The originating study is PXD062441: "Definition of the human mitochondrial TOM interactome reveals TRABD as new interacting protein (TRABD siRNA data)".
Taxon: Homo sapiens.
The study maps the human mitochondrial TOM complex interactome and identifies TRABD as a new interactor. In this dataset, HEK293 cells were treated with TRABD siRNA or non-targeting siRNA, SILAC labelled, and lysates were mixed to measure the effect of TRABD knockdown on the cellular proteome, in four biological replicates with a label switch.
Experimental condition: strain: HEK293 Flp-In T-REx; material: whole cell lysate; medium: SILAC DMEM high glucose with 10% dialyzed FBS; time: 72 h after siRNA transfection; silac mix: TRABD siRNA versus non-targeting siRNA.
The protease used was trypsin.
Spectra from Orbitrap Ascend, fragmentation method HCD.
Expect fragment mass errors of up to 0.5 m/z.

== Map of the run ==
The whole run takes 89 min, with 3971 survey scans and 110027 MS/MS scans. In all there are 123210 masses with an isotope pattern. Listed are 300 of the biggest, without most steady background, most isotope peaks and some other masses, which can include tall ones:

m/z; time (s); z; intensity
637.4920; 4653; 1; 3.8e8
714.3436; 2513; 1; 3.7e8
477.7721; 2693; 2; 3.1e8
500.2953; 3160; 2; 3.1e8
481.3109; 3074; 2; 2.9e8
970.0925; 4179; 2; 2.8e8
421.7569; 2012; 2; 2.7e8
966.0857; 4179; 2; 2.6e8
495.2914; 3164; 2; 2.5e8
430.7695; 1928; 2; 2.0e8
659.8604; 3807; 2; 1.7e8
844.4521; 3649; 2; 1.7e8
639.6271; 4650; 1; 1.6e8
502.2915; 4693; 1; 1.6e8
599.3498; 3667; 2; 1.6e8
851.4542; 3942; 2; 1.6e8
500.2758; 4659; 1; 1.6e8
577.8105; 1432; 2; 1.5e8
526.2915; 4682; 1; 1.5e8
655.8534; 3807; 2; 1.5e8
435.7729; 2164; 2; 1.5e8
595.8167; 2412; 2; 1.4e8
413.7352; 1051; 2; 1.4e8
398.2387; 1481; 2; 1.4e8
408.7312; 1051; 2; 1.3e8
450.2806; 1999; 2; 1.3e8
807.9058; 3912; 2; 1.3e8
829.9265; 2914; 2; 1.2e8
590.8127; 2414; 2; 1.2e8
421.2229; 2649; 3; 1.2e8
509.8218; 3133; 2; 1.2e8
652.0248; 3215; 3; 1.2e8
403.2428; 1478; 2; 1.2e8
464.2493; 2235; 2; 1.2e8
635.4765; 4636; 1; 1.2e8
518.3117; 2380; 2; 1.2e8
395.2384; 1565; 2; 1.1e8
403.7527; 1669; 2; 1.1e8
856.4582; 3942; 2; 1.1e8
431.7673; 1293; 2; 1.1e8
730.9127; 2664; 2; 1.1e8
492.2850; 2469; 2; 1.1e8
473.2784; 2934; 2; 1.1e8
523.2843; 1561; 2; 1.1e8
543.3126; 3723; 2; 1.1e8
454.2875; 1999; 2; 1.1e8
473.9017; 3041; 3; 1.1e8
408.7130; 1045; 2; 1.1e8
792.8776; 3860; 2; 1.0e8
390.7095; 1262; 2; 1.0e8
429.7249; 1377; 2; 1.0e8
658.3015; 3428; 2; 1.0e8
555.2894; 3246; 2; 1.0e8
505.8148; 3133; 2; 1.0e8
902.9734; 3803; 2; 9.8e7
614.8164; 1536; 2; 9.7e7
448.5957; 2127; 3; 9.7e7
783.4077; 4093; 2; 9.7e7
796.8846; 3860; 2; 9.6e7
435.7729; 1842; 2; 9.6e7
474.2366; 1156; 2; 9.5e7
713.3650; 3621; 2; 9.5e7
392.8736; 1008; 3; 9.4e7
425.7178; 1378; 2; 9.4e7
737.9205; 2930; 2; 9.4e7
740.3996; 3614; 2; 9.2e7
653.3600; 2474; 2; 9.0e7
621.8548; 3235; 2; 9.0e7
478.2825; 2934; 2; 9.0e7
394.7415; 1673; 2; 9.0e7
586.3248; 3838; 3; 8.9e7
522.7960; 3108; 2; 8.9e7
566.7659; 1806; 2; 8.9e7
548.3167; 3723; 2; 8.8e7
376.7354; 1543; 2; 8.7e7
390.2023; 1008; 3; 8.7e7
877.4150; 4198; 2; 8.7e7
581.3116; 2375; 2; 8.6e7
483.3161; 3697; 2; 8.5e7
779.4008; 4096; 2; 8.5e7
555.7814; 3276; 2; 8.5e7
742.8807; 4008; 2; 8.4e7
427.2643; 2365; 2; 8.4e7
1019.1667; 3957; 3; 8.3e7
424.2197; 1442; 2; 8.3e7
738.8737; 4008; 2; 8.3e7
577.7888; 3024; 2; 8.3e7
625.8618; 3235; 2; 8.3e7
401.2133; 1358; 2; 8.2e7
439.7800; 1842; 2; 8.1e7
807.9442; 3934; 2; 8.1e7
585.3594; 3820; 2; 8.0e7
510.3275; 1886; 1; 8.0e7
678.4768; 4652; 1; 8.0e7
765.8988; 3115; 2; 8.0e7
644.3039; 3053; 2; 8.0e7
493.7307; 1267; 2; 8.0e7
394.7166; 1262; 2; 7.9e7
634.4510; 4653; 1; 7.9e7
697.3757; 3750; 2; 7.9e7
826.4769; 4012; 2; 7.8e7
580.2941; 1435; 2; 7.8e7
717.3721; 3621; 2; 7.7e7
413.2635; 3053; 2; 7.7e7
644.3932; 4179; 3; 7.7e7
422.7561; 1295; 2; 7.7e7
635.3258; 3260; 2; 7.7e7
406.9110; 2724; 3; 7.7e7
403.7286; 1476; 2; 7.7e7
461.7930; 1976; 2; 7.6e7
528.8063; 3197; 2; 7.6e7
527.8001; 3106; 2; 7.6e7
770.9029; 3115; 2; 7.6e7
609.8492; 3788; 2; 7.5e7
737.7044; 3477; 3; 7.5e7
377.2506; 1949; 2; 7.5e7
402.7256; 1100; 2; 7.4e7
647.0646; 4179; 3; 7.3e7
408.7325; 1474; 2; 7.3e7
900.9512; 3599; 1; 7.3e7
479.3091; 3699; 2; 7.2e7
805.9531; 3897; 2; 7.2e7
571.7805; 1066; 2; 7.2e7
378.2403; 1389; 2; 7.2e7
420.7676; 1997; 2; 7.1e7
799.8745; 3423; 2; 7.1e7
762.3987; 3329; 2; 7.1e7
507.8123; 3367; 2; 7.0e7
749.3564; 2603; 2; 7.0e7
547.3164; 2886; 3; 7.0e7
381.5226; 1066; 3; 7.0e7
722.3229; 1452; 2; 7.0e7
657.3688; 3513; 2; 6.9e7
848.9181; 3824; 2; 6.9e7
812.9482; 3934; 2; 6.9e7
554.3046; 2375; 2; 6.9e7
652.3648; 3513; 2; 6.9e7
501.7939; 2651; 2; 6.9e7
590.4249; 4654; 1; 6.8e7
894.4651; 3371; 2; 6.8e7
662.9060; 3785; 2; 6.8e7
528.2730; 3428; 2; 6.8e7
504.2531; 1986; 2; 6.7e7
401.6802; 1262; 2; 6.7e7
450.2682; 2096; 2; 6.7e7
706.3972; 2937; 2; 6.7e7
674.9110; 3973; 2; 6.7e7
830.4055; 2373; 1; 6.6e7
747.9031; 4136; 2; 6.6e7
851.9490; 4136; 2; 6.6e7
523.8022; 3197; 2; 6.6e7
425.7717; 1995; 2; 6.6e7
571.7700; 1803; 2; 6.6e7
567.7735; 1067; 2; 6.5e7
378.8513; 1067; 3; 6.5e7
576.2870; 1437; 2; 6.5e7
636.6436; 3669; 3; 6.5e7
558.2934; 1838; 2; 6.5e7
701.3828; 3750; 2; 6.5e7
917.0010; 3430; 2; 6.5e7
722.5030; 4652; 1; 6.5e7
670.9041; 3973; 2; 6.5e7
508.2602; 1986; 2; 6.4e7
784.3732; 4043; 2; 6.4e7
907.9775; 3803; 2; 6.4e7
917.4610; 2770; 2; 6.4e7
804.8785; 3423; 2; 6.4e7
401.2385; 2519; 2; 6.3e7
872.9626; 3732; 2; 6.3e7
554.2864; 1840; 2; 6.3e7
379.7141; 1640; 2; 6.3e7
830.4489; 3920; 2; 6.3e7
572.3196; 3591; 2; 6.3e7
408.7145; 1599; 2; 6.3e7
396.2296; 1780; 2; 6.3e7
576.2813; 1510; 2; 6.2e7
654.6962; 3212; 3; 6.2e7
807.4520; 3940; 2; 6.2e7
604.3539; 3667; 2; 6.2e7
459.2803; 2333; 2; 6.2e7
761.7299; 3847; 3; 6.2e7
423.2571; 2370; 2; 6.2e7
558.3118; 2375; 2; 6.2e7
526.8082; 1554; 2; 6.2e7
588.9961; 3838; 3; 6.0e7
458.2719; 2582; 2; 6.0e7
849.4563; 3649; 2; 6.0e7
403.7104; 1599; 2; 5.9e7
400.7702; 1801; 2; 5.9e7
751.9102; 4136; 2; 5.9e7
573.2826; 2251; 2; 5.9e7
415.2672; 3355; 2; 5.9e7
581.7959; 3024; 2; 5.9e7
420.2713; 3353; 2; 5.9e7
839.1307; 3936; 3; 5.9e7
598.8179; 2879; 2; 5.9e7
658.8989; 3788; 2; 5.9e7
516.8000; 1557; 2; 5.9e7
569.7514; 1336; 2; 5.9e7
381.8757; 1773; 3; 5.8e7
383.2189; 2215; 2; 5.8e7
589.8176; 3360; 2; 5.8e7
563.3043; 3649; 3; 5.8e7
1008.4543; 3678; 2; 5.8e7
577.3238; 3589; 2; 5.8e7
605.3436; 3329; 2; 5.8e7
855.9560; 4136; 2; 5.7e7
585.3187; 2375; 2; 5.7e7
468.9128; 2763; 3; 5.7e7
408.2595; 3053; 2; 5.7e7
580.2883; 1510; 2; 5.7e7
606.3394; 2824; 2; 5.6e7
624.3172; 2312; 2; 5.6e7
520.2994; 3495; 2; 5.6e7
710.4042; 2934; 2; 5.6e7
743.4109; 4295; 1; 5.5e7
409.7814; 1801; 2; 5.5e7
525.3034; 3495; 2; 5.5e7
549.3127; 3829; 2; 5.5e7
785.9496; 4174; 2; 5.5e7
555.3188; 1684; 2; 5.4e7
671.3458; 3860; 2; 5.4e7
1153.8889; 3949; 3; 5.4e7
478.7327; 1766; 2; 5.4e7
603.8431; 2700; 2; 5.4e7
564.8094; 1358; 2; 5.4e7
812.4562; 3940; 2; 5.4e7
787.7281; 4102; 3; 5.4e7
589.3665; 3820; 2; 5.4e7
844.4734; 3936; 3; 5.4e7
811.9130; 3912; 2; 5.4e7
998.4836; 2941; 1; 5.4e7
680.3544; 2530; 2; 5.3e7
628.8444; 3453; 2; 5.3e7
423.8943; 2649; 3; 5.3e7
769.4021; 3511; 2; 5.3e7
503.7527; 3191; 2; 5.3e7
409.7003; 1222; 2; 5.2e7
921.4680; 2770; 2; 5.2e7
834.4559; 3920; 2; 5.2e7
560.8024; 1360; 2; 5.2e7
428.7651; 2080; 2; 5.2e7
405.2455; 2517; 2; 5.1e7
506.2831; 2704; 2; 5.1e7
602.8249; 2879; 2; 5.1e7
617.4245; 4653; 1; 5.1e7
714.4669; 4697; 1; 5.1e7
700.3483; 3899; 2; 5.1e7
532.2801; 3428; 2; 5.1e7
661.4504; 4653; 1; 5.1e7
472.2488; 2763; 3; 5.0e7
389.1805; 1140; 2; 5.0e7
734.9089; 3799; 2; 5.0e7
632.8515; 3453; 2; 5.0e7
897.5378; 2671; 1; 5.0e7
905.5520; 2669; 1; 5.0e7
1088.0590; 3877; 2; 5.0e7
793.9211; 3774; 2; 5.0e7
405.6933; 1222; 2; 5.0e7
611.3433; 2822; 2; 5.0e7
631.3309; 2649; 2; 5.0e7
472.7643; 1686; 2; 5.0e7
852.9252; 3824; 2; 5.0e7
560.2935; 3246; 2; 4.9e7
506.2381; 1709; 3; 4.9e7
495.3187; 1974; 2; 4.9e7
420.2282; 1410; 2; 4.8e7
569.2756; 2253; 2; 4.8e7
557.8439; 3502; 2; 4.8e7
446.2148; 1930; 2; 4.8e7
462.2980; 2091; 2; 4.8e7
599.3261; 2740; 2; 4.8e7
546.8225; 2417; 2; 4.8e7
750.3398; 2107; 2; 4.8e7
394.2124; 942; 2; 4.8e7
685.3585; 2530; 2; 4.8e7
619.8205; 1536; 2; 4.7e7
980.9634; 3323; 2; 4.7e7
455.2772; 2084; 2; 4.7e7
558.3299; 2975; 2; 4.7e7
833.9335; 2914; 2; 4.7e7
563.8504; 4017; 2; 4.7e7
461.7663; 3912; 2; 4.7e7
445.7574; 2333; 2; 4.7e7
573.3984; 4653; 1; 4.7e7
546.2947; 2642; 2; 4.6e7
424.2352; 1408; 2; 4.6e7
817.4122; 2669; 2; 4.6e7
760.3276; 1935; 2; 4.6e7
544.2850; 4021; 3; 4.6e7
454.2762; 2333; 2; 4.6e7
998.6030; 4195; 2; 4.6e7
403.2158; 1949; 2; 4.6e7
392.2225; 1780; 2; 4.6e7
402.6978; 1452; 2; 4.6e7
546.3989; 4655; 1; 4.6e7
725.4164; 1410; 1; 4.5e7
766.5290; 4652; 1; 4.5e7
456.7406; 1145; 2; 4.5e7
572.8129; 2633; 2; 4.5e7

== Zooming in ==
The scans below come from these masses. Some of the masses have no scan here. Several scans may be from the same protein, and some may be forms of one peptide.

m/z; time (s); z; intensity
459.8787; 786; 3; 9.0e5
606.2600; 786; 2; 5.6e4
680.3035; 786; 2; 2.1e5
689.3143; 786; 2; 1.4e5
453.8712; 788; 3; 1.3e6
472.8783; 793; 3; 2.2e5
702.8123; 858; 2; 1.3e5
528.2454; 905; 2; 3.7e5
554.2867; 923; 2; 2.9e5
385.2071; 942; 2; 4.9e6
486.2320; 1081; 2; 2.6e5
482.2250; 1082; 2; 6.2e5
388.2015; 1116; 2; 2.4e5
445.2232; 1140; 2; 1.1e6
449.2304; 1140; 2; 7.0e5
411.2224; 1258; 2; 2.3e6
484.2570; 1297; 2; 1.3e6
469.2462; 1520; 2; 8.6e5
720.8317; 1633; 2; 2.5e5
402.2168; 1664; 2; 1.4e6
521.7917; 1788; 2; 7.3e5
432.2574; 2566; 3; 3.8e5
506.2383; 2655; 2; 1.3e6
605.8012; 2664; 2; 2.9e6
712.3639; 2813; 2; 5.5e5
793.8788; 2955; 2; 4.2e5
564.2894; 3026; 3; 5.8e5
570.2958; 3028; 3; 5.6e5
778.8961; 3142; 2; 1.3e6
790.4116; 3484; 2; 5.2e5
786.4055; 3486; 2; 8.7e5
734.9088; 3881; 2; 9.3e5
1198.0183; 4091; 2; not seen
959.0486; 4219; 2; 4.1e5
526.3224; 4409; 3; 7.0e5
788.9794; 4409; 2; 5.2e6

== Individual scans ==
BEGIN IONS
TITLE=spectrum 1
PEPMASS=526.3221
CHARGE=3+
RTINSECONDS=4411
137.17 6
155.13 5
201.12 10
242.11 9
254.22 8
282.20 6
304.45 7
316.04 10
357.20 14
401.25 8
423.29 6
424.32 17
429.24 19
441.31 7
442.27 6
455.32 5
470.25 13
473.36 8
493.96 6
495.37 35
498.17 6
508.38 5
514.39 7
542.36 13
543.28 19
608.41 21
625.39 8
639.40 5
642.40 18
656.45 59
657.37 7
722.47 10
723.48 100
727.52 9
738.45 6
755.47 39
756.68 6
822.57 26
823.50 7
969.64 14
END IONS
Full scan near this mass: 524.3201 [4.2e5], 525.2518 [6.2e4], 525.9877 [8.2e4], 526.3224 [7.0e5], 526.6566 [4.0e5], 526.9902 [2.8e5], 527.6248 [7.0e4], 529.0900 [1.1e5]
Candidates, best first:
1. IPAFLNVVDIAGLVK(+8.01): 99%
Ions assigned: y1 at 155.13; y2 at 254.22; y4 at 424.32; y5 at 495.37; y6 at 608.41; y7 at 723.48; y8 at 822.57; b3 at 282.20; b4 at 429.24; b5 at 542.36; b6 at 656.45; b7 at 755.47; b9 at 969.64; y1-18 at 137.17; b7-17 at 738.45; a4 at 401.25; a5 at 514.39; a7 at 727.52; b6 isotope at 657.37; y8 isotope at 823.50

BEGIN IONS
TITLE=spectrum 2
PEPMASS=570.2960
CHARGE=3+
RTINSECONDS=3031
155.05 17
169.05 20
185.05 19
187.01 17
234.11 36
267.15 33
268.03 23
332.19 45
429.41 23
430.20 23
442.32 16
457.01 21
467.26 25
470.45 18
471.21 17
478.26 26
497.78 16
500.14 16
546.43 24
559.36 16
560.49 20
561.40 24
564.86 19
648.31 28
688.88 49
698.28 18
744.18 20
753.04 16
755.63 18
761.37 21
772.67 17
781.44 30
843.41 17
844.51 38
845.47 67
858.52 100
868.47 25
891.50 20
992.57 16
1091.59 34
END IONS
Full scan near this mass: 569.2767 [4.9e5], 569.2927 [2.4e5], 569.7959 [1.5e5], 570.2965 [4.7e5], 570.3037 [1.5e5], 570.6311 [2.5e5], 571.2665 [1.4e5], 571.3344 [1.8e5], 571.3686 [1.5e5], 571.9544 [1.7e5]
Candidates, best first:
1. FGQGDLPK(+8.01)PINSDFR(+10.01): 99%
Ions assigned: y1 at 185.05; y2 at 332.19; y5 at 648.31; y6 at 761.37; y7 at 858.52; y8(2+) at 497.78; y9 at 1091.59; y9(2+) at 546.43; y12(2+) at 688.88; y13(2+) at 753.04; y14(2+) at 781.44; b2-18 at 187.01; b7-17 at 698.28; y3-17 or y7(2+) at 430.20

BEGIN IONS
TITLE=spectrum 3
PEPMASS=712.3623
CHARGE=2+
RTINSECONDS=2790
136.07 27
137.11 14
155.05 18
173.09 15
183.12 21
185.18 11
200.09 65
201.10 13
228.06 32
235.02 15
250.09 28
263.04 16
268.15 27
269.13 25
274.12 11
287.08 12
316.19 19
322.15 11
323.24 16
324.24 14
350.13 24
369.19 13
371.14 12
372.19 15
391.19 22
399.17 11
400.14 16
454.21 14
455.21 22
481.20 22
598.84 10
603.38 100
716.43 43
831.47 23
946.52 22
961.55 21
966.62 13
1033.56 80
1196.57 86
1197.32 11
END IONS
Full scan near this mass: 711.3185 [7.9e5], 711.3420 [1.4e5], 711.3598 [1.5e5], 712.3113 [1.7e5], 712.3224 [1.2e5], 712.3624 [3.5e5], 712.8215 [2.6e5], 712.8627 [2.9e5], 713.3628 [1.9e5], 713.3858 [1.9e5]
Candidates, best first:
1. NLYSDDIPHALR(+10.01): 99%
Ions assigned: y1 at 185.18; y3 at 369.19; y5 at 603.38; y6 at 716.43; y7 at 831.47; y8 at 946.52; y9 at 1033.56; y10 at 1196.57; y10(2+) at 598.84; b2 at 228.06; b3 at 391.19; a2 at 200.09; Imm-Y at 136.07

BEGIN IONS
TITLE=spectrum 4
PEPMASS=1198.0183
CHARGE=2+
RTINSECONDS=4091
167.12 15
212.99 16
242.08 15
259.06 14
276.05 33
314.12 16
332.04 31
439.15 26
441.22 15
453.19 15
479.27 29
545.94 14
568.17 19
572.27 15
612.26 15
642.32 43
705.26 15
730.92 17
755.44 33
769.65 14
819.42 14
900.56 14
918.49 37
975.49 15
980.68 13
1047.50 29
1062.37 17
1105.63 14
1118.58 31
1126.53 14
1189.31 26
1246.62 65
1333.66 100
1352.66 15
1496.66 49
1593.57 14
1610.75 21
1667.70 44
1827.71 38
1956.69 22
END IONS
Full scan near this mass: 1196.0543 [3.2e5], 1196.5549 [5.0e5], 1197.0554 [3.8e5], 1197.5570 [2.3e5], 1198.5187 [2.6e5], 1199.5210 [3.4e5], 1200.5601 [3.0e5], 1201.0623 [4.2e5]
Candidates, best first:
1. FQYEC(+57.02)GNYSGAAEYLYFFR(+10.01): 99%
Ions assigned: y2 at 332.04; y3 at 479.27; y4 at 642.32; y5 at 755.44; y6 at 918.49; y7 at 1047.50; y8 at 1118.58; y10 at 1246.62; y11 at 1333.66; y12 at 1496.66; y13 at 1610.75; y14 at 1667.70; y15 at 1827.71; y16 at 1956.69; b2 at 276.05; b3 at 439.15; b4 at 568.17; b8 at 1062.37; y1-18 at 167.12; y2-18 at 314.12; y6-18 at 900.56; b2-17 at 259.06

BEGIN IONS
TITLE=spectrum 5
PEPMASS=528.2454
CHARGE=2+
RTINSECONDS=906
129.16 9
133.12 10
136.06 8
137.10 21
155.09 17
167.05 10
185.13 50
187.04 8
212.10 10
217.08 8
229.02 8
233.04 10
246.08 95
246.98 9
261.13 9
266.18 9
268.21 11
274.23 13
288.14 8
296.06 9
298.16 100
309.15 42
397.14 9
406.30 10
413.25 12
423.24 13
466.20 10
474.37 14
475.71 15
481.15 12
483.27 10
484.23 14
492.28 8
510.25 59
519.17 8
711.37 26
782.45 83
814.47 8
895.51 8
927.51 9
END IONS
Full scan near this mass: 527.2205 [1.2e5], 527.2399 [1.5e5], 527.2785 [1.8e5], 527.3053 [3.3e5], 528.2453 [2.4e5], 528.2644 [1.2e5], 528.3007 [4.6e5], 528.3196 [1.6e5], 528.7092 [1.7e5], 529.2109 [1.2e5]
Candidates, best first:
1. C(+57.02)IAC(+57.02)QNPGK(+8.01): 99%
Ions assigned: y1 at 155.09; y2 at 212.10; y3 at 309.15; y4 at 423.24; y6 at 711.37; y7 at 782.45; y8 at 895.51; b2 at 274.23; y1-18 at 137.10; a1 at 133.12; a2 at 246.08; prec-18(2+) at 519.17

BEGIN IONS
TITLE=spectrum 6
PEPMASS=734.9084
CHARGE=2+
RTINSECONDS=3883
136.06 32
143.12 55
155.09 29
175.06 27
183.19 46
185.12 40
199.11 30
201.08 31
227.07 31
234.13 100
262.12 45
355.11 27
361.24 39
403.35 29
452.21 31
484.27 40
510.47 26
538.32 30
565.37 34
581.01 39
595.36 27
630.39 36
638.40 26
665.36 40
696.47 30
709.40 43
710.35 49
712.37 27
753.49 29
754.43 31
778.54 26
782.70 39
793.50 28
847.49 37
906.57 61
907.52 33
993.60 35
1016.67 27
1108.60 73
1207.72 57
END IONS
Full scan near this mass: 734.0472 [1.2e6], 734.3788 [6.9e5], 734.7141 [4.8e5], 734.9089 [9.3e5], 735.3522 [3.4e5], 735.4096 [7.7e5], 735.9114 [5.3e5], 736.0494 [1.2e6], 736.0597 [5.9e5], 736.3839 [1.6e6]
Candidates, best first:
1. NFVDSPIIVDITK(+8.01): 99%
Ions assigned: y1 at 155.09; y4 at 484.27; y6 at 696.47; y8 at 906.57; y9 at 993.60; y10 at 1108.60; y11 at 1207.72; b2 at 262.12; b3 at 361.24; y11-18(2+) at 595.36; a2 at 234.13; y8 isotope at 907.52

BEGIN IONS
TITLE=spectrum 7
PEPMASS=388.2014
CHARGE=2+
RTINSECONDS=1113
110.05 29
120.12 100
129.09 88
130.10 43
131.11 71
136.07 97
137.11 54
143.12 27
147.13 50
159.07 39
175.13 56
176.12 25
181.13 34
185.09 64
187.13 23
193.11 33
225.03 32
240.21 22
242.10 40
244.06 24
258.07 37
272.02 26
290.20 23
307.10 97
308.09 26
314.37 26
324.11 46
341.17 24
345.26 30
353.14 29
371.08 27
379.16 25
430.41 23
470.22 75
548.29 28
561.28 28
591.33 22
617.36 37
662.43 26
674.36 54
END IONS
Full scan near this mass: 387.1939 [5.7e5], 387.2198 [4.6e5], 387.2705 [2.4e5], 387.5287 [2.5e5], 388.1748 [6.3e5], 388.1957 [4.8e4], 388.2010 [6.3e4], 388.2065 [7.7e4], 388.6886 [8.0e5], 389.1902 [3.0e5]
Candidates, best first:
1. LAGEYGR(+10.01): 98%
Ions assigned: y6 at 662.43; b4 at 371.08; b4-18 at 353.14; y1 or b2 at 185.09; y2 or b3 at 242.10; y5 or b6 at 591.33; prec-18(2+) at 379.16; Imm-Y at 136.07

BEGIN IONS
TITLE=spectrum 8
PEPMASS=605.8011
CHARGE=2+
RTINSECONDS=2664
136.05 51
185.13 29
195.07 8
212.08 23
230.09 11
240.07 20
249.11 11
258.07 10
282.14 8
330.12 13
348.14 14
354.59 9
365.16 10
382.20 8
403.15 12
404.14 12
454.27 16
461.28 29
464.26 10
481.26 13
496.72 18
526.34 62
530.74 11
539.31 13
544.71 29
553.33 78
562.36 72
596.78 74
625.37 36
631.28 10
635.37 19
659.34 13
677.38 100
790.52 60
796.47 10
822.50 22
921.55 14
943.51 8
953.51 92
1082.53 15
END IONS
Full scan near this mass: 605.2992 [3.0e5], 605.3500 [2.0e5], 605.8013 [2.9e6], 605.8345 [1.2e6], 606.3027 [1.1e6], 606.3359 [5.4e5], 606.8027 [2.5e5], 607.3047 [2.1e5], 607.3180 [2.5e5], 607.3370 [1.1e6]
Candidates, best first:
1. QEYLDTLYR(+10.01): 99%
Ions assigned: y1 at 185.13; y2 at 348.14; y3 at 461.28; y4 at 562.36; y4(2+) at 282.14; y5 at 677.38; y6 at 790.52; y7 at 953.51; y8 at 1082.53; b2 at 258.07; y5-18 at 659.34; b2-18 at 240.07; b3-18 at 403.15; b5-18 at 631.28; a2 at 230.09; y2-18 or y5-18(2+) at 330.12; prec-18(2+) at 596.78; Imm-Y at 136.05

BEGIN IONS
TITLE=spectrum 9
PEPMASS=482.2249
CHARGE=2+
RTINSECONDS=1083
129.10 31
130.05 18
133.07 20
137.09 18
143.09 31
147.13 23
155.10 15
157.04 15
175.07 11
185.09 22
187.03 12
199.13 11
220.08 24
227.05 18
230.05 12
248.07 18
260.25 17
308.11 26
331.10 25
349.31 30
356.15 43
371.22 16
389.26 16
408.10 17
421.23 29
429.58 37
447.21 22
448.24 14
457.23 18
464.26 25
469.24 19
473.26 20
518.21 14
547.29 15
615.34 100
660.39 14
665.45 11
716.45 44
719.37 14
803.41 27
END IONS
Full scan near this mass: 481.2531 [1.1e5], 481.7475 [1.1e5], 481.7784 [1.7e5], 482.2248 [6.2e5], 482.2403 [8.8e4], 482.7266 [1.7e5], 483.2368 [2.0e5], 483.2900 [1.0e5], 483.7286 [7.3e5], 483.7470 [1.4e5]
Candidates, best first:
1. C(+57.02)STPEEIK: 99%
Ions assigned: y1 at 147.13; y2 at 260.25; y3 at 389.26; y4 at 518.21; y5 at 615.34; y6 at 716.45; y7 at 803.41; b2 at 248.07; b3 at 349.31; y1-18 at 129.10; y3-18 at 371.22; b2-18 at 230.05; b3-18 at 331.10; a1 at 133.07; a2 at 220.08; prec-18(2+) at 473.26

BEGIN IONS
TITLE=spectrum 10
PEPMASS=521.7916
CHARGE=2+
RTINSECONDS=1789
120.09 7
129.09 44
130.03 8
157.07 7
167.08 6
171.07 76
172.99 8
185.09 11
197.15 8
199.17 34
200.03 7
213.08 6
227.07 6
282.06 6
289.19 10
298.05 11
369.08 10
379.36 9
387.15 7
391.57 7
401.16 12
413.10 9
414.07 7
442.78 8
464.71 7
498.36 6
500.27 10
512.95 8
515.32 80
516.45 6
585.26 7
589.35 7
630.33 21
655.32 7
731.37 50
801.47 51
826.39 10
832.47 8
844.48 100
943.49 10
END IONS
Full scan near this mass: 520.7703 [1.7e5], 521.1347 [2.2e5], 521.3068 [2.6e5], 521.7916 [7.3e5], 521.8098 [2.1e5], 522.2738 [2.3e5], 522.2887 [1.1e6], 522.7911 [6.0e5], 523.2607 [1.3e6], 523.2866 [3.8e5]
Candidates, best first:
1. VVLTDPEAAK: 99%
Ions assigned: y3 at 289.19; y5 at 515.32; y6 at 630.33; y7 at 731.37; y8 at 844.48; y9 at 943.49; b2 at 199.17; y1-18 at 129.09; y4-17 at 401.16; y5-17 at 498.36; y8-18 at 826.39; a2 at 171.07; a5 at 500.27; prec-18(2+) at 512.95; y5 isotope at 516.45

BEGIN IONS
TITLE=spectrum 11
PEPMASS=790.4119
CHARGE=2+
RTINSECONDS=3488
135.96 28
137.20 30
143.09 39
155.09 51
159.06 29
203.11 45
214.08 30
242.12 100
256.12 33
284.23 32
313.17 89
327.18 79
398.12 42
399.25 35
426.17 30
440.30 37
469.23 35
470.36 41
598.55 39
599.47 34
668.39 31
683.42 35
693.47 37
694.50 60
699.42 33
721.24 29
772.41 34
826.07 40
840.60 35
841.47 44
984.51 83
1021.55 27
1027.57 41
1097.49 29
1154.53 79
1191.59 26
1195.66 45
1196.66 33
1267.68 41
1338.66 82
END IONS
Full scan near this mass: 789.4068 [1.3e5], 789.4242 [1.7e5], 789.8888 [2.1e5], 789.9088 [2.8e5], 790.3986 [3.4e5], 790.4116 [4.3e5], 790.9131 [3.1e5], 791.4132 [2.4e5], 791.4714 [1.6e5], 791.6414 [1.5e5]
Candidates, best first:
1. IQALGLGEDWNVEK(+8.01): 99%
Ions assigned: y1 at 155.09; y2 at 284.23; y5 at 683.42; y8 at 984.51; y9 at 1097.49; y10 at 1154.53; y11 at 1267.68; y12 at 1338.66; b2 at 242.12; b3 at 313.17; b4 at 426.17; y1-18 at 137.20; a2 at 214.08; Imm-W at 159.06

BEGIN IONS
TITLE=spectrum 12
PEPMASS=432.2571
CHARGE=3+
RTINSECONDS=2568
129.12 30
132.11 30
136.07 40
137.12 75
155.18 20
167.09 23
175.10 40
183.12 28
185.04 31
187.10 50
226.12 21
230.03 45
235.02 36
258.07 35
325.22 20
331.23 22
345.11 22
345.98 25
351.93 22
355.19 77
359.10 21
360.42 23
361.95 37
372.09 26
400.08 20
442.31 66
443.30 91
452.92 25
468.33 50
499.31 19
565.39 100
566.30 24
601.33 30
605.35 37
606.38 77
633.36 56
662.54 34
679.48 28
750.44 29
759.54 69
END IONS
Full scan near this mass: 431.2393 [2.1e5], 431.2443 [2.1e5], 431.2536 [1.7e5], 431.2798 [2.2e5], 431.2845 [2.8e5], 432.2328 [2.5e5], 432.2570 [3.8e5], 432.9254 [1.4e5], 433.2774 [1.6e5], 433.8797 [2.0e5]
Candidates, best first:
1. GGDGIK(+8.01)PPPIIGR(+10.01): 99%
Ions assigned: y1 at 185.04; y3 at 355.19; y4 at 468.33; y5 at 565.39; y6 at 662.54; y7 at 759.54; b3 at 230.03; b5 at 400.08; b7 at 633.36; y1-18 at 167.09; y5 isotope at 566.30

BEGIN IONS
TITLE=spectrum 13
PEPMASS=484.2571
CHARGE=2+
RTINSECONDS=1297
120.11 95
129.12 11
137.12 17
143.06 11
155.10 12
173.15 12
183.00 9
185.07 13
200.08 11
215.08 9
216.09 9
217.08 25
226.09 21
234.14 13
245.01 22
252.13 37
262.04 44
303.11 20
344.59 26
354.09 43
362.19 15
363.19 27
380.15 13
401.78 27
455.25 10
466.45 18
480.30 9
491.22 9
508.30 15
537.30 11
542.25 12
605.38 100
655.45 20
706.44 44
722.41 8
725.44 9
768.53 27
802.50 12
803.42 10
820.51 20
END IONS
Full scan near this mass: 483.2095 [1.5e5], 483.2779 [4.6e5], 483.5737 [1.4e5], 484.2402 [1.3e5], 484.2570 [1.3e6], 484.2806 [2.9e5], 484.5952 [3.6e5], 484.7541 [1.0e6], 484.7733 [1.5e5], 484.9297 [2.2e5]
Candidates, best first:
1. FNTPQQPK(+8.01): 99%
Ions assigned: y1 at 155.10; y2 at 252.13; y3 at 380.15; y4 at 508.30; y5 at 605.38; y6 at 706.44; y6(2+) at 354.09; y7 at 820.51; b2 at 262.04; b3 at 363.19; y1-18 at 137.12; y3-18 at 362.19; y4-17 at 491.22; b2-17 at 245.01; a2 or y2-18 at 234.14

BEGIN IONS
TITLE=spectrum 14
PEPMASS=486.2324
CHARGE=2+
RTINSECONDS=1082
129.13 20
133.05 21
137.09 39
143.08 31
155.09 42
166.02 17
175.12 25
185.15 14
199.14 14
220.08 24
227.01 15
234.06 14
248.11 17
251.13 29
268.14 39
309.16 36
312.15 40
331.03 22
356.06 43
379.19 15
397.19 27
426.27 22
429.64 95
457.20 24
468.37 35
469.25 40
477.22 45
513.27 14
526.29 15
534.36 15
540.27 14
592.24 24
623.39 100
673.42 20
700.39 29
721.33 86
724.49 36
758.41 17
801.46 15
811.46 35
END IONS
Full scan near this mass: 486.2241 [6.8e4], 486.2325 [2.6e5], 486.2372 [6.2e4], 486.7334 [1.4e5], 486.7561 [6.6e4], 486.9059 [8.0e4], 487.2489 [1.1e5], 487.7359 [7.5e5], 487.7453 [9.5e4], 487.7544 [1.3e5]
Compared with scan 9, this peptide measures about 8.01 Da heavier. The peaks in common include that scan's b2. Moved by the same mass: that scan's y1 to 155.09, y2 to 268.14, y3 to 397.19, y4 to 526.29, y5 to 623.39.
Candidates, best first:
1. C(+57.02)STPEEIK(+8.01): 99%
Ions assigned: y1 at 155.09; y2 at 268.14; y3 at 397.19; y4 at 526.29; y5 at 623.39; y5(2+) at 312.15; y6 at 724.49; y7 at 811.46; b2 at 248.11; y1-18 at 137.09; y2-17 at 251.13; y3-18 at 379.19; b3-18 at 331.03; a1 at 133.05; a2 at 220.08; prec-18(2+) at 477.22

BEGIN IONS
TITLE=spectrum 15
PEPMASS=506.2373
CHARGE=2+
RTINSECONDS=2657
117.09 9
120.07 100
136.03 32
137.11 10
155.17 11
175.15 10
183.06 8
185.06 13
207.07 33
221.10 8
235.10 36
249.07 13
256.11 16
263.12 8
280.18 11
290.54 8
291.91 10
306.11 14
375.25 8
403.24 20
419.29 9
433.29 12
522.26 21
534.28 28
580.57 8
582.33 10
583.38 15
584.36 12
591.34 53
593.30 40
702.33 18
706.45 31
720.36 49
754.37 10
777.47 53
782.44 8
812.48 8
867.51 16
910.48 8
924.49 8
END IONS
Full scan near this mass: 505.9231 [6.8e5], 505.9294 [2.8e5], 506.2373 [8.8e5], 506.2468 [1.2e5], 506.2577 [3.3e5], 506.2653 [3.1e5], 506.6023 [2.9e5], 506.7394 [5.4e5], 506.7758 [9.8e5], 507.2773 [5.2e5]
Candidates, best first:
1. SGFEGMFTK(+8.01): 99%
Ions assigned: y1 at 155.17; y2 at 256.11; y3 at 403.24; y4 at 534.28; y5 at 591.34; y6 at 720.36; y7 at 867.51; y8 at 924.49; y6-18 at 702.33; a2 at 117.09; Imm-F at 120.07

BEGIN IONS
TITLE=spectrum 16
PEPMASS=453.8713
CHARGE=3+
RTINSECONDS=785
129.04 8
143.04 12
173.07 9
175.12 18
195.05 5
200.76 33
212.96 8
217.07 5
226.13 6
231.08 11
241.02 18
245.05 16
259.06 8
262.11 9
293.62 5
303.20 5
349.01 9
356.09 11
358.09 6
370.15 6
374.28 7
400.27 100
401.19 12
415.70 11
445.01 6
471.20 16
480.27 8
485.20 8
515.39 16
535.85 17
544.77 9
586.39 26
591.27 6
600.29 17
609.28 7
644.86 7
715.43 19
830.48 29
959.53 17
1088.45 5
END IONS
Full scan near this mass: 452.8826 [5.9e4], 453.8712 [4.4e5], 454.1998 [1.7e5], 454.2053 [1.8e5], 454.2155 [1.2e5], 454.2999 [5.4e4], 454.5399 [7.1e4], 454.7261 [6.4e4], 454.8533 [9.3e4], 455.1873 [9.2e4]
Candidates, best first:
1. AAEEEDEADPKR: 99%
Ions assigned: y1 at 175.12; y2 at 303.20; y3 at 400.27; y3(2+) at 200.76; y4 at 515.39; y5 at 586.39; y5(2+) at 293.62; y6 at 715.43; y7 at 830.48; y7(2+) at 415.70; y8 at 959.53; y8(2+) at 480.27; y9 at 1088.45; y9(2+) at 544.77; y10(2+) at 609.28; y11(2+) at 644.86; b2 at 143.04; y9-18(2+) at 535.85; y10-18(2+) at 600.29

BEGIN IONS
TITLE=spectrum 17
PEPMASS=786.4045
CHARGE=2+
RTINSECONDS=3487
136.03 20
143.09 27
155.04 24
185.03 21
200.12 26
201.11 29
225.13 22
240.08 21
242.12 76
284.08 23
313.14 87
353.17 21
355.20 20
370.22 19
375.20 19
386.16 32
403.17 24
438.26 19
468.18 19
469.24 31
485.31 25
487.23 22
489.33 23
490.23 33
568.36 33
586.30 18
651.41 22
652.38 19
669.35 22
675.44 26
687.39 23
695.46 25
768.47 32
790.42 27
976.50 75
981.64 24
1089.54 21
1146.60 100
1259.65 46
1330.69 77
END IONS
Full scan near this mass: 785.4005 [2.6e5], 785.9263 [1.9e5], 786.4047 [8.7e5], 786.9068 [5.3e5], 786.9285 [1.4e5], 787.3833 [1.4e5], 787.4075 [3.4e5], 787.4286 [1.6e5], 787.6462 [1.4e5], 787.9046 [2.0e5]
Compared with scan 11, the neutral mass is about 8.01 Da lighter. Recurring here: that scan's b2 and b3. Moved by the same mass: scan 11's y5 to 675.44, y8 to 976.50, y9 to 1089.54, y10 to 1146.60, y11 to 1259.65.
Candidates, best first:
1. IQALGLGEDWNVEK: 99%
Ions assigned: y3 at 375.20; y4 at 489.33; y5 at 675.44; y6 at 790.42; y8 at 976.50; y9 at 1089.54; y10 at 1146.60; y11 at 1259.65; y12 at 1330.69; b2 at 242.12; b3 at 313.14; b2-17 at 225.13; a6 at 568.36

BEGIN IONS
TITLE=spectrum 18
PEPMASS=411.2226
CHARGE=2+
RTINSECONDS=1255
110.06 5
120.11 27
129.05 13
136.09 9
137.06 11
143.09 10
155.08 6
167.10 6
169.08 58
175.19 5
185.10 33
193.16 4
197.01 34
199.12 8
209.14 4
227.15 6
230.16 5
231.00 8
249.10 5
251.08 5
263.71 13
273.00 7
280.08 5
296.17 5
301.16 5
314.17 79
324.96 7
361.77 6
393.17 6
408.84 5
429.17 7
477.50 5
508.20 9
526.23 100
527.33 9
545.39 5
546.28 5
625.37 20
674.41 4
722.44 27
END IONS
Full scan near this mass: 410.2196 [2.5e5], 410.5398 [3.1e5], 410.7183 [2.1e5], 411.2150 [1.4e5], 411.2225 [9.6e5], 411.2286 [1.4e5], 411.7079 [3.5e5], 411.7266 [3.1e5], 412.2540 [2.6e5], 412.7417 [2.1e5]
Candidates, best first:
1. VPVPDER(+10.01): 99%
Ions assigned: y1 at 185.10; y2 at 314.17; y3 at 429.17; y4 at 526.23; y4(2+) at 263.71; y5 at 625.37; y6 at 722.44; y6(2+) at 361.77; b2 at 197.01; b4 at 393.17; b5 at 508.20; y1-18 at 167.10; a2 at 169.08; y4 isotope at 527.33

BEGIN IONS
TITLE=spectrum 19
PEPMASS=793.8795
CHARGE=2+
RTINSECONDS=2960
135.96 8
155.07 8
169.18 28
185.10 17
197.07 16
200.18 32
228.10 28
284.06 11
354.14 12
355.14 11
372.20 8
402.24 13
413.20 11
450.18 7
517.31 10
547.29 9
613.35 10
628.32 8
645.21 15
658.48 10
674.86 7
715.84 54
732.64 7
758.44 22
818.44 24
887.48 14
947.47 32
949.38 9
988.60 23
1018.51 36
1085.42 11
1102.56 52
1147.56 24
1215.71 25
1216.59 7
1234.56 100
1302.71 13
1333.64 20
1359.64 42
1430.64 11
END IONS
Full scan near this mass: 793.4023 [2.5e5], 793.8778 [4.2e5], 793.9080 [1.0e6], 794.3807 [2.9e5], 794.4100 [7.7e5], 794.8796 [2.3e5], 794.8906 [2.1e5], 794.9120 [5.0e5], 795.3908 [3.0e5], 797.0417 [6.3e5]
Candidates, best first:
1. GVPVSEAEC(+57.02)TAMGLR(+10.01): 99%
Ions assigned: y1 at 185.10; y6 at 658.48; y7 at 818.44; y8 at 947.47; y9 at 1018.51; y10 at 1147.56; y11 at 1234.56; y12 at 1333.64; y13 at 1430.64; y13(2+) at 715.84

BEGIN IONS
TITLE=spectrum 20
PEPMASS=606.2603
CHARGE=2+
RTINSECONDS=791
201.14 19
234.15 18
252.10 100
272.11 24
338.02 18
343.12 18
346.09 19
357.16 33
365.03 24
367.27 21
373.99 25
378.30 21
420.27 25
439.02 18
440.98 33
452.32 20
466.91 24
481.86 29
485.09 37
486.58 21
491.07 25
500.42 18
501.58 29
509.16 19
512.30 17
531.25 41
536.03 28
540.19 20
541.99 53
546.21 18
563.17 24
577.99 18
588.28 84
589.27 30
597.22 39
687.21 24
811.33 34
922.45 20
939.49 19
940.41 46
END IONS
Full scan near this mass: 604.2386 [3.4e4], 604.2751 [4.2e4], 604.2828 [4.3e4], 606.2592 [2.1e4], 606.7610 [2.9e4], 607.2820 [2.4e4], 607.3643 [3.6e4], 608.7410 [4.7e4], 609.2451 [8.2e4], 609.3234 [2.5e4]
Relative to scan 16, the neutral mass is about 148.09 Da lighter. Moved by the same mass: scan 16's y3 to 252.10 (y2 here), y4 to 367.27 (y3 here), y8 to 811.33 (y7 here), y9 to 940.41 (y8 here).
Candidates, best first:
1. AAEEEDEADPK(+8.01): 50%
Ions assigned: y2 at 252.10; y3 at 367.27; y7 at 811.33; y8 at 940.41; b3 at 272.11; y2-18 at 234.15; y4-18 at 420.27; prec-18(2+) at 597.22

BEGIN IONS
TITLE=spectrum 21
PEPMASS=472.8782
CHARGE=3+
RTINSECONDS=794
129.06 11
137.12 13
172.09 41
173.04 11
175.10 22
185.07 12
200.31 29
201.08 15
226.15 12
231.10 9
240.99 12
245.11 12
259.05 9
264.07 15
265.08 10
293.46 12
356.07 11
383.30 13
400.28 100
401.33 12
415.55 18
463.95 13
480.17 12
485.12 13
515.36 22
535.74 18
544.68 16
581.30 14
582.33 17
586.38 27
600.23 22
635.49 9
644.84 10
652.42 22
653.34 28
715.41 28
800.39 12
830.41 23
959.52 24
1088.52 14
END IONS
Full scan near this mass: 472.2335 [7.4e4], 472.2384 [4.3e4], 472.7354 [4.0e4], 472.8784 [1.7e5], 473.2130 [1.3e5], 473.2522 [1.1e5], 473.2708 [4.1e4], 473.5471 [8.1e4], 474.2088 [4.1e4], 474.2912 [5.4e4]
Compared with scan 16, the neutral mass is about 57.02 Da heavier. The peaks in common include scan 16's y5, y6, y7, y8, y8(2+), y9, y9(2+) and y11(2+).
Candidates, best first:
1. (+57.02)-AAEEEDEADPKR: 85%
Ions assigned: y1 at 175.10; y3 at 400.28; y4 at 515.36; y5 at 586.38; y6 at 715.41; y7 at 830.41; y8 at 959.52; y8(2+) at 480.17; y9 at 1088.52; y9(2+) at 544.68; y11(2+) at 644.84; b1 at 129.06; y3-17 at 383.30; y9-18(2+) at 535.74; a2 at 172.09; y3 isotope at 401.33

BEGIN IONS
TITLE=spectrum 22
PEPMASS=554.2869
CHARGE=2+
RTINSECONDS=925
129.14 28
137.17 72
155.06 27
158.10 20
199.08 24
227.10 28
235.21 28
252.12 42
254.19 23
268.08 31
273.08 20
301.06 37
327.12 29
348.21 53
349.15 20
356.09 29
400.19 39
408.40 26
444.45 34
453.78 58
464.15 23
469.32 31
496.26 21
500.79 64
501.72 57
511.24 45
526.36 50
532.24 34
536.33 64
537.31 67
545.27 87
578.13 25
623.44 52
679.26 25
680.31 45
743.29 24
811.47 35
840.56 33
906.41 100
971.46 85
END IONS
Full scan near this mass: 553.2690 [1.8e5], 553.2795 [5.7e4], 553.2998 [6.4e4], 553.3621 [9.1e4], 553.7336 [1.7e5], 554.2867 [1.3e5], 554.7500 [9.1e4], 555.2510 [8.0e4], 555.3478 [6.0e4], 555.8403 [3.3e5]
Relative to scan 14, the neutral mass is about 136.11 Da heavier. Shared peaks include that scan's y1, y4, y5 and y7.
Candidates, best first:
1. K(+8.01)C(+57.02)STPEEIK(+8.01): 99%
Ions assigned: y1 at 155.06; y4 at 526.36; y5 at 623.44; y7 at 811.47; y8 at 971.46; b7 at 840.56; y1-18 at 137.17; a3 or b6(2+) at 356.09; prec-18(2+) at 545.27

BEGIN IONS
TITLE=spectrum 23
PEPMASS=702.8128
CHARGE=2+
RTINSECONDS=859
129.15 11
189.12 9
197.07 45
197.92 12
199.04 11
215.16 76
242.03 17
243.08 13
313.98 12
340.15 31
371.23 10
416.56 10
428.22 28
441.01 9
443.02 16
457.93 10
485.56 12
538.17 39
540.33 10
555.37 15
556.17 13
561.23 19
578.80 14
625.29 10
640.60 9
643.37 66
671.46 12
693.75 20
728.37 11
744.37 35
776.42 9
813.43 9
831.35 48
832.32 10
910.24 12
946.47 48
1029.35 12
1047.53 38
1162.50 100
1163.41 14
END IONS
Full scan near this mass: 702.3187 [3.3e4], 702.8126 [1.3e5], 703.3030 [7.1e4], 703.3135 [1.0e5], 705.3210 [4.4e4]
Candidates, best first:
1. EIDTDSTSQGESK(+8.01): 99%
Ions assigned: y2 at 242.03; y3 at 371.23; y4 at 428.22; y6 at 643.37; y7 at 744.37; y8 at 831.35; y8(2+) at 416.56; y9 at 946.47; y10 at 1047.53; y11 at 1162.50; y6-18 at 625.29; y8-18 at 813.43; b3-18 at 340.15; b4-18 at 441.01; a2 at 215.16; prec-18(2+) at 693.75; y8 isotope at 832.32

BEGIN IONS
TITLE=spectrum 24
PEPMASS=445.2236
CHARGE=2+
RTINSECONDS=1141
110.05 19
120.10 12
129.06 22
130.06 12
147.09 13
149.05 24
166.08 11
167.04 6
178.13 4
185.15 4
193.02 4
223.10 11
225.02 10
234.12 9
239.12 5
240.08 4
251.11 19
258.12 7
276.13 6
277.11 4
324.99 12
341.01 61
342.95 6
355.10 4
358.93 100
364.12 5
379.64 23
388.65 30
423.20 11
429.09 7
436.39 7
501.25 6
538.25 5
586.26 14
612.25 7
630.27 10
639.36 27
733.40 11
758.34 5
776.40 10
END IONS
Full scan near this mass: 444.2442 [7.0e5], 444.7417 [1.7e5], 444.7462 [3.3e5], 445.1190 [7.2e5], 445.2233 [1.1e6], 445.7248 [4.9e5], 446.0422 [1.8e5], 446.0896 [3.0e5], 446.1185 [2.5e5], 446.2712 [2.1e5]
Candidates, best first:
1. IHTDFEK: 99%
Ions assigned: y1 at 147.09; y2 at 276.13; y3 at 423.20; y4 at 538.25; y5 at 639.36; y6 at 776.40; y6(2+) at 388.65; b2 at 251.11; y1-18 at 129.06; y2-18 at 258.12; y6-18 at 758.34; y6-18(2+) at 379.64; a2 at 223.10; a5 at 586.26; b4(2+) or b2-17 at 234.12; prec-18(2+) at 436.39; Imm-H at 110.05; Imm-F at 120.10

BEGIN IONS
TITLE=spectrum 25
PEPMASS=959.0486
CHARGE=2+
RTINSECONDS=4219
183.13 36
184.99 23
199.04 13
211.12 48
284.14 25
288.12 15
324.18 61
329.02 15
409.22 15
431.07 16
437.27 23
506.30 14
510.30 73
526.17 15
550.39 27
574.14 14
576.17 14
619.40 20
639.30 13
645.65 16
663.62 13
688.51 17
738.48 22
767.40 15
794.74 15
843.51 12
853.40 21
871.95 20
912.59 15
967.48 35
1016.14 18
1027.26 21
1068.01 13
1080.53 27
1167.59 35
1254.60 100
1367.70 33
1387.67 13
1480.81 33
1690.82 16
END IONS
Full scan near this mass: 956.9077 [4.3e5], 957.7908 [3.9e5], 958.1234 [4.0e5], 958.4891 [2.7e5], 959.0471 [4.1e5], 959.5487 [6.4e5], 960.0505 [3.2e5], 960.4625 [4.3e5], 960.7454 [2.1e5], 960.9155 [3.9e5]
Candidates, best first:
1. LIPLLLSSLNDEVPEVR(+10.01): 99%
Ions assigned: y1 at 184.99; y2 at 284.14; y4 at 510.30; y6 at 738.48; y7 at 853.40; y8 at 967.48; y9 at 1080.53; y10 at 1167.59; y11 at 1254.60; y12 at 1367.70; y13 at 1480.81; y15 at 1690.82; b3 at 324.18; b4 at 437.27; b5 at 550.39; b6 at 663.62; a2 at 199.04; a4 at 409.22

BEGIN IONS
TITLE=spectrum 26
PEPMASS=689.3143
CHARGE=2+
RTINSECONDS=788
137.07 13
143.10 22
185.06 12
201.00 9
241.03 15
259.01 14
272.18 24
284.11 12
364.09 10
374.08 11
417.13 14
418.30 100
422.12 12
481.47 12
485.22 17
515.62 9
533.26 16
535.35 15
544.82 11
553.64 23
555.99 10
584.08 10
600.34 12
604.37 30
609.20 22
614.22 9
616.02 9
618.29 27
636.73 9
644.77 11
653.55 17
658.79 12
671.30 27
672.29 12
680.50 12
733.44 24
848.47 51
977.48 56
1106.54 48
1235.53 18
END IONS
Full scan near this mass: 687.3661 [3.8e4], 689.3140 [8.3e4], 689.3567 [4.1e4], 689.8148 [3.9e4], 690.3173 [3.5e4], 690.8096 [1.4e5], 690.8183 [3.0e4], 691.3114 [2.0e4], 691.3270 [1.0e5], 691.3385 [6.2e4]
Relative to scan 16, the neutral mass is about 18.02 Da heavier. Recurring here: scan 16's b2. Moved by the same mass: scan 16's y3 to 418.30, y4 to 533.26, y5 to 604.37, y6 to 733.44, y7 to 848.47.
Candidates, best first:
1. AAEEEDEADPK(+8.01)R(+10.01): 99%
Ions assigned: y1 at 185.06; y3 at 418.30; y4 at 533.26; y5 at 604.37; y6 at 733.44; y7 at 848.47; y8 at 977.48; y9 at 1106.54; y10 at 1235.53; y10(2+) at 618.29; b2 at 143.10; b3 at 272.18; y9-18(2+) at 544.82; y11-18(2+) at 644.77; prec-18(2+) at 680.50

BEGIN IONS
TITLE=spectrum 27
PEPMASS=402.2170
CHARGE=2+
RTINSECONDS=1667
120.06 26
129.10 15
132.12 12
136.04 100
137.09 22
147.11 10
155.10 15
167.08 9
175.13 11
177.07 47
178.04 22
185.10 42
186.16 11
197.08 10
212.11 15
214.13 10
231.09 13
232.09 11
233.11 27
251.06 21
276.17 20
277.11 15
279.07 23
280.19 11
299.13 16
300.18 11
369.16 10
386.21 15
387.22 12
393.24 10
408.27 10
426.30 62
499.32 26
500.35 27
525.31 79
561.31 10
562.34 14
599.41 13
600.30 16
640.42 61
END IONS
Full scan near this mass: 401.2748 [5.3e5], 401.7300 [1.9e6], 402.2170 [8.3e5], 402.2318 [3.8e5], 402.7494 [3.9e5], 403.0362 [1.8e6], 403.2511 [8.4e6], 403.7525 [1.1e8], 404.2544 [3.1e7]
Candidates, best first:
1. YDVGAIR(+10.01): 99%
Ions assigned: y1 at 185.10; y3 at 369.16; y4 at 426.30; y5 at 525.31; y6 at 640.42; b2 at 279.07; y1-18 at 167.08; a2 at 251.06; prec-18(2+) at 393.24

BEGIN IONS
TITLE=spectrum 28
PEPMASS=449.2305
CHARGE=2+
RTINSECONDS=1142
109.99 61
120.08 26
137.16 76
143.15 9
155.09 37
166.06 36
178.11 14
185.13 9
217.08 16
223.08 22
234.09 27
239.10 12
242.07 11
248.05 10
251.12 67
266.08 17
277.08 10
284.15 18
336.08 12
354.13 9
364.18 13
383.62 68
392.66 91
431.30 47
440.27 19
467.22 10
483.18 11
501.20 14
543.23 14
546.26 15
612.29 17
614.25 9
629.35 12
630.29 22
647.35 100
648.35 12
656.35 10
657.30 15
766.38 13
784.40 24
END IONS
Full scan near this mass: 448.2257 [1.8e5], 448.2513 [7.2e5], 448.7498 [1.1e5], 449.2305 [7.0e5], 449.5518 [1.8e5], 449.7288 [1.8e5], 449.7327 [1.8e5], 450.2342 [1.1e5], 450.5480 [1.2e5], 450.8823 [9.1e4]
Relative to scan 24, the neutral mass is about 8.01 Da heavier. The peaks in common include that scan's b2. Shifted by that mass: that scan's y1 to 155.09, y2 to 284.15, y3 to 431.30, y4 to 546.26, y5 to 647.35.
Candidates, best first:
1. IHTDFEK(+8.01): 99%
Ions assigned: y1 at 155.09; y2 at 284.15; y3 at 431.30; y4 at 546.26; y5 at 647.35; y6 at 784.40; y6(2+) at 392.66; b2 at 251.12; b4 at 467.22; b5 at 614.25; y1-18 at 137.16; y5-17 at 630.29; y6-18 at 766.38; a2 at 223.08; b4(2+) or b2-17 at 234.09; prec-18(2+) at 440.27; Imm-H at 109.99; Imm-F at 120.08; y5 isotope at 648.35

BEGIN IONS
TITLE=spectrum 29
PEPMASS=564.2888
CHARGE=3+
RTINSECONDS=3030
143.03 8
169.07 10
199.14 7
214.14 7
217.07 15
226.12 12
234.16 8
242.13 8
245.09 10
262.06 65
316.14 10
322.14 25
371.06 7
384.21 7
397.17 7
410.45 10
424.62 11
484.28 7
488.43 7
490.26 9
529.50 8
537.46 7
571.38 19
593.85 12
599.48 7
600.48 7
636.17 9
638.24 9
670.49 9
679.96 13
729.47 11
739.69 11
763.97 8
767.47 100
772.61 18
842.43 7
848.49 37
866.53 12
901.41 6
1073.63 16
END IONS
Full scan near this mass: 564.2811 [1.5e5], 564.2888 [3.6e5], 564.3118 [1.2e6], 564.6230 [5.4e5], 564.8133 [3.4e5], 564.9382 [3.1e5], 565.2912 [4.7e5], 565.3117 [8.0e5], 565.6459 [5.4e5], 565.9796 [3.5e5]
Against scan 2, the neutral mass is about 18.02 Da lighter. Shifted by that mass, divided by the ion's charge: scan 2's y9 to 1073.63, y9(2+) to 537.46, y12(2+) to 679.96, y14(2+) to 772.61.
Candidates, best first:
1. FGQGDLPKPINSDFR: 99%
Ions assigned: y2 at 322.14; y5 at 638.24; y7 at 848.49; y7(2+) at 424.62; y9 at 1073.63; y9(2+) at 537.46; y10(2+) at 593.85; y12(2+) at 679.96; y14(2+) at 772.61; b3-17 at 316.14; b6-18 at 600.48

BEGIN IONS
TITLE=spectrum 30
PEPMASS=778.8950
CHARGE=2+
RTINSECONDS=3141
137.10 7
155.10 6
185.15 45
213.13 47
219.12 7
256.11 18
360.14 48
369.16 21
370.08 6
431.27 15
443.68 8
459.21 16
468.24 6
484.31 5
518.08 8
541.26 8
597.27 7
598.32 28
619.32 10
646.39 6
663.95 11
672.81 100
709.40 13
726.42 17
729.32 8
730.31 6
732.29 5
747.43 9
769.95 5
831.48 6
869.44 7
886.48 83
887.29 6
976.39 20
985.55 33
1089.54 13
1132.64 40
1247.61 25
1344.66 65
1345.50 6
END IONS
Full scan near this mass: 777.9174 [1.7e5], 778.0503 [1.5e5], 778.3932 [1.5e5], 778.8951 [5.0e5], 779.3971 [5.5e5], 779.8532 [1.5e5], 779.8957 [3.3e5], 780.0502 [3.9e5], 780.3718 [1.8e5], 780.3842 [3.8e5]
Candidates, best first:
1. VIPDFVC(+57.02)QGGDITK(+8.01): 99%
Ions assigned: y1 at 155.10; y2 at 256.11; y3 at 369.16; y4 at 484.31; y5 at 541.26; y6 at 598.32; y7 at 726.42; y8 at 886.48; y8(2+) at 443.68; y9 at 985.55; y10 at 1132.64; y11 at 1247.61; y12 at 1344.66; y12(2+) at 672.81; y13(2+) at 729.32; b2 at 213.13; b7 at 831.48; y1-18 at 137.10; y7-17 at 709.40; y8-17 at 869.44; y12-18(2+) at 663.95; a2 at 185.15; prec-18(2+) at 769.95; y3 isotope at 370.08; y8 isotope at 887.29; y12 isotope at 1345.50

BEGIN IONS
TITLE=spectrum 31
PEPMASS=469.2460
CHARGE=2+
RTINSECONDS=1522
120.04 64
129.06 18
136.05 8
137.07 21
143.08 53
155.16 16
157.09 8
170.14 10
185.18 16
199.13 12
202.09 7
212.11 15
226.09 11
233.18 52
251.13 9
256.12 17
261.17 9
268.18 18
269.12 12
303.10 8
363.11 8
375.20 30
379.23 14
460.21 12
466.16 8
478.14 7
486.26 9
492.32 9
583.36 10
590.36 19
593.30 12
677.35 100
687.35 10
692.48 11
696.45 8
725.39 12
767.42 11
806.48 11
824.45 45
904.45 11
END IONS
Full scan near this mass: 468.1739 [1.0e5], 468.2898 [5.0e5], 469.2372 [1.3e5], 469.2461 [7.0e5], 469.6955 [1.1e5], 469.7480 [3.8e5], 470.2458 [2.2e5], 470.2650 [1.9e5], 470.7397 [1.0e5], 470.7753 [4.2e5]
Candidates, best first:
1. LFSSQYGK(+8.01): 99%
Ions assigned: y1 at 155.16; y2 at 212.11; y3 at 375.20; y5 at 590.36; y6 at 677.35; y7 at 824.45; b2 at 261.17; y1-18 at 137.07; y4-17 at 486.26; a2 at 233.18; prec-18(2+) at 460.21; Imm-F at 120.04; Imm-Y at 136.05

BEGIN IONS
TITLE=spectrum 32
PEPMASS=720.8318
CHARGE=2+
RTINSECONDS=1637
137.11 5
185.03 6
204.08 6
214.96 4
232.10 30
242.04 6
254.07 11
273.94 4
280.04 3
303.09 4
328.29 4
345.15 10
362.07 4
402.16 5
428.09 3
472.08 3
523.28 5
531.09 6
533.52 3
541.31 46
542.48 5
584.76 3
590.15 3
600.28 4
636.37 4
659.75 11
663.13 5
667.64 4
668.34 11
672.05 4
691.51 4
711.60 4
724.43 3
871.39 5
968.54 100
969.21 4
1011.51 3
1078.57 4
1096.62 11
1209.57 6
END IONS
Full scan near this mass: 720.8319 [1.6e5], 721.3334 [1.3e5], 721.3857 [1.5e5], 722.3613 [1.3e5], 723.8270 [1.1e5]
Candidates, best first:
1. AC(+57.02)LQPSQDPQMR(+10.01): 99%
Ions assigned: y1 at 185.03; y4 at 541.31; y7 at 871.39; y8 at 968.54; y9 at 1096.62; y10 at 1209.57; b2 at 232.10; b3 at 345.15; y4-18 at 523.28; y9-18 at 1078.57; a2 at 204.08; y4 isotope at 542.48

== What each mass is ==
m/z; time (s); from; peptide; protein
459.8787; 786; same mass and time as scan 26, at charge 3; AAEEEDEADPK(+8.01)R(+10.01); PTMS
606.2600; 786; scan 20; AAEEEDEADPK(+8.01) (uncertain); PTMS, if the peptide is right
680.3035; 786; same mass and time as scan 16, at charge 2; AAEEEDEADPKR; PTMS
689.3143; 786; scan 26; AAEEEDEADPK(+8.01)R(+10.01); PTMS
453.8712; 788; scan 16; AAEEEDEADPKR; PTMS
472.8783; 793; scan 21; (+57.02)-AAEEEDEADPKR; PTMS
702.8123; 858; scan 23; EIDTDSTSQGESK(+8.01); RANBP2
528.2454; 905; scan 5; C(+57.02)IAC(+57.02)QNPGK(+8.01); RANBP2
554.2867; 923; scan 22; K(+8.01)C(+57.02)STPEEIK(+8.01); DSTN
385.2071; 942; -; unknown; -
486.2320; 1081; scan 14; C(+57.02)STPEEIK(+8.01); DSTN
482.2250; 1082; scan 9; C(+57.02)STPEEIK; DSTN
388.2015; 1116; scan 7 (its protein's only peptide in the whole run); LAGEYGR(+10.01); PNPLA7 (rests on one peptide)
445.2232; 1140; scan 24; IHTDFEK; OLA1
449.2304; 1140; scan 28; IHTDFEK(+8.01); OLA1
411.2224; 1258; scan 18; VPVPDER(+10.01); OLA1
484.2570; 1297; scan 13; FNTPQQPK(+8.01); OLA1
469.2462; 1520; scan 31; LFSSQYGK(+8.01); RANBP2 (or a close relative)
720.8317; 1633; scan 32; AC(+57.02)LQPSQDPQMR(+10.01); DNAAF5
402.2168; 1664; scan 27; YDVGAIR(+10.01); RANBP2 (or a close relative)
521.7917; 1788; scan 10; VVLTDPEAAK; GBA1
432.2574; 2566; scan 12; GGDGIK(+8.01)PPPIIGR(+10.01); OLA1
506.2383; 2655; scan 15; SGFEGMFTK(+8.01); RANBP2
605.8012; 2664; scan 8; QEYLDTLYR(+10.01); EIF3E
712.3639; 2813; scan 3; NLYSDDIPHALR(+10.01); EIF3E
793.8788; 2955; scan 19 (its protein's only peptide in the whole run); GVPVSEAEC(+57.02)TAMGLR(+10.01); MTARC2 (or a close relative) (rests on one peptide)
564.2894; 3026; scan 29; FGQGDLPKPINSDFR; RANBP2
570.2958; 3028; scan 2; FGQGDLPK(+8.01)PINSDFR(+10.01); RANBP2
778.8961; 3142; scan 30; VIPDFVC(+57.02)QGGDITK(+8.01); RANBP2
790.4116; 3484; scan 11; IQALGLGEDWNVEK(+8.01); PLOD1
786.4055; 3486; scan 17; IQALGLGEDWNVEK; PLOD1
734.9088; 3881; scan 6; NFVDSPIIVDITK(+8.01); GBA1
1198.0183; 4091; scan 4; FQYEC(+57.02)GNYSGAAEYLYFFR(+10.01); EIF3E
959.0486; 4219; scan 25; LIPLLLSSLNDEVPEVR(+10.01); DNAAF5
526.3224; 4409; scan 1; IPAFLNVVDIAGLVK(+8.01); OLA1
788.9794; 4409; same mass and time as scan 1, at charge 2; IPAFLNVVDIAGLVK(+8.01); OLA1

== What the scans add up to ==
- Scans 1, 12, 13, 18, 24 and 28: 5 peptides of Obg-like ATPase 1 (OLA1, Q9NTK5). These scans cover residues 6-18, 64-70, 84-98, 334-340 and 387-394 of its 396 residues.
- Scans 2, 5, 15, 23, 27, 29, 30 and 31: 7 peptides of E3 SUMO-protein ligase RanBP2 (RANBP2, P49792). These scans cover residues 422-428, 1459-1473, 1597-1605, 1626-1634, 1978-1985, 2824-2836 and 3116-3129 of its 3224 residues. 2 of the peptides could also come from a close relative.
- Scans 3, 4 and 8: 3 peptides of Eukaryotic translation initiation factor 3 subunit E (EIF3E, P60228). These scans cover residues 60-71, 125-133 and 137-155 of its 445 residues.
- Scans 6 and 10: 2 peptides of Lysosomal acid glucosylceramidase (GBA1, P04062). These scans cover residues 333-342 and 435-447 of its 536 residues.
- Scans 9, 14 and 22: 2 peptides of Destrin (DSTN, P60981). These scans cover residues 22-30 of its 165 residues.
- Scans 25 and 32: 2 peptides of Dynein axonemal assembly factor 5 (DNAAF5, Q86Y56). These scans cover residues 286-302 and 611-622 of its 855 residues.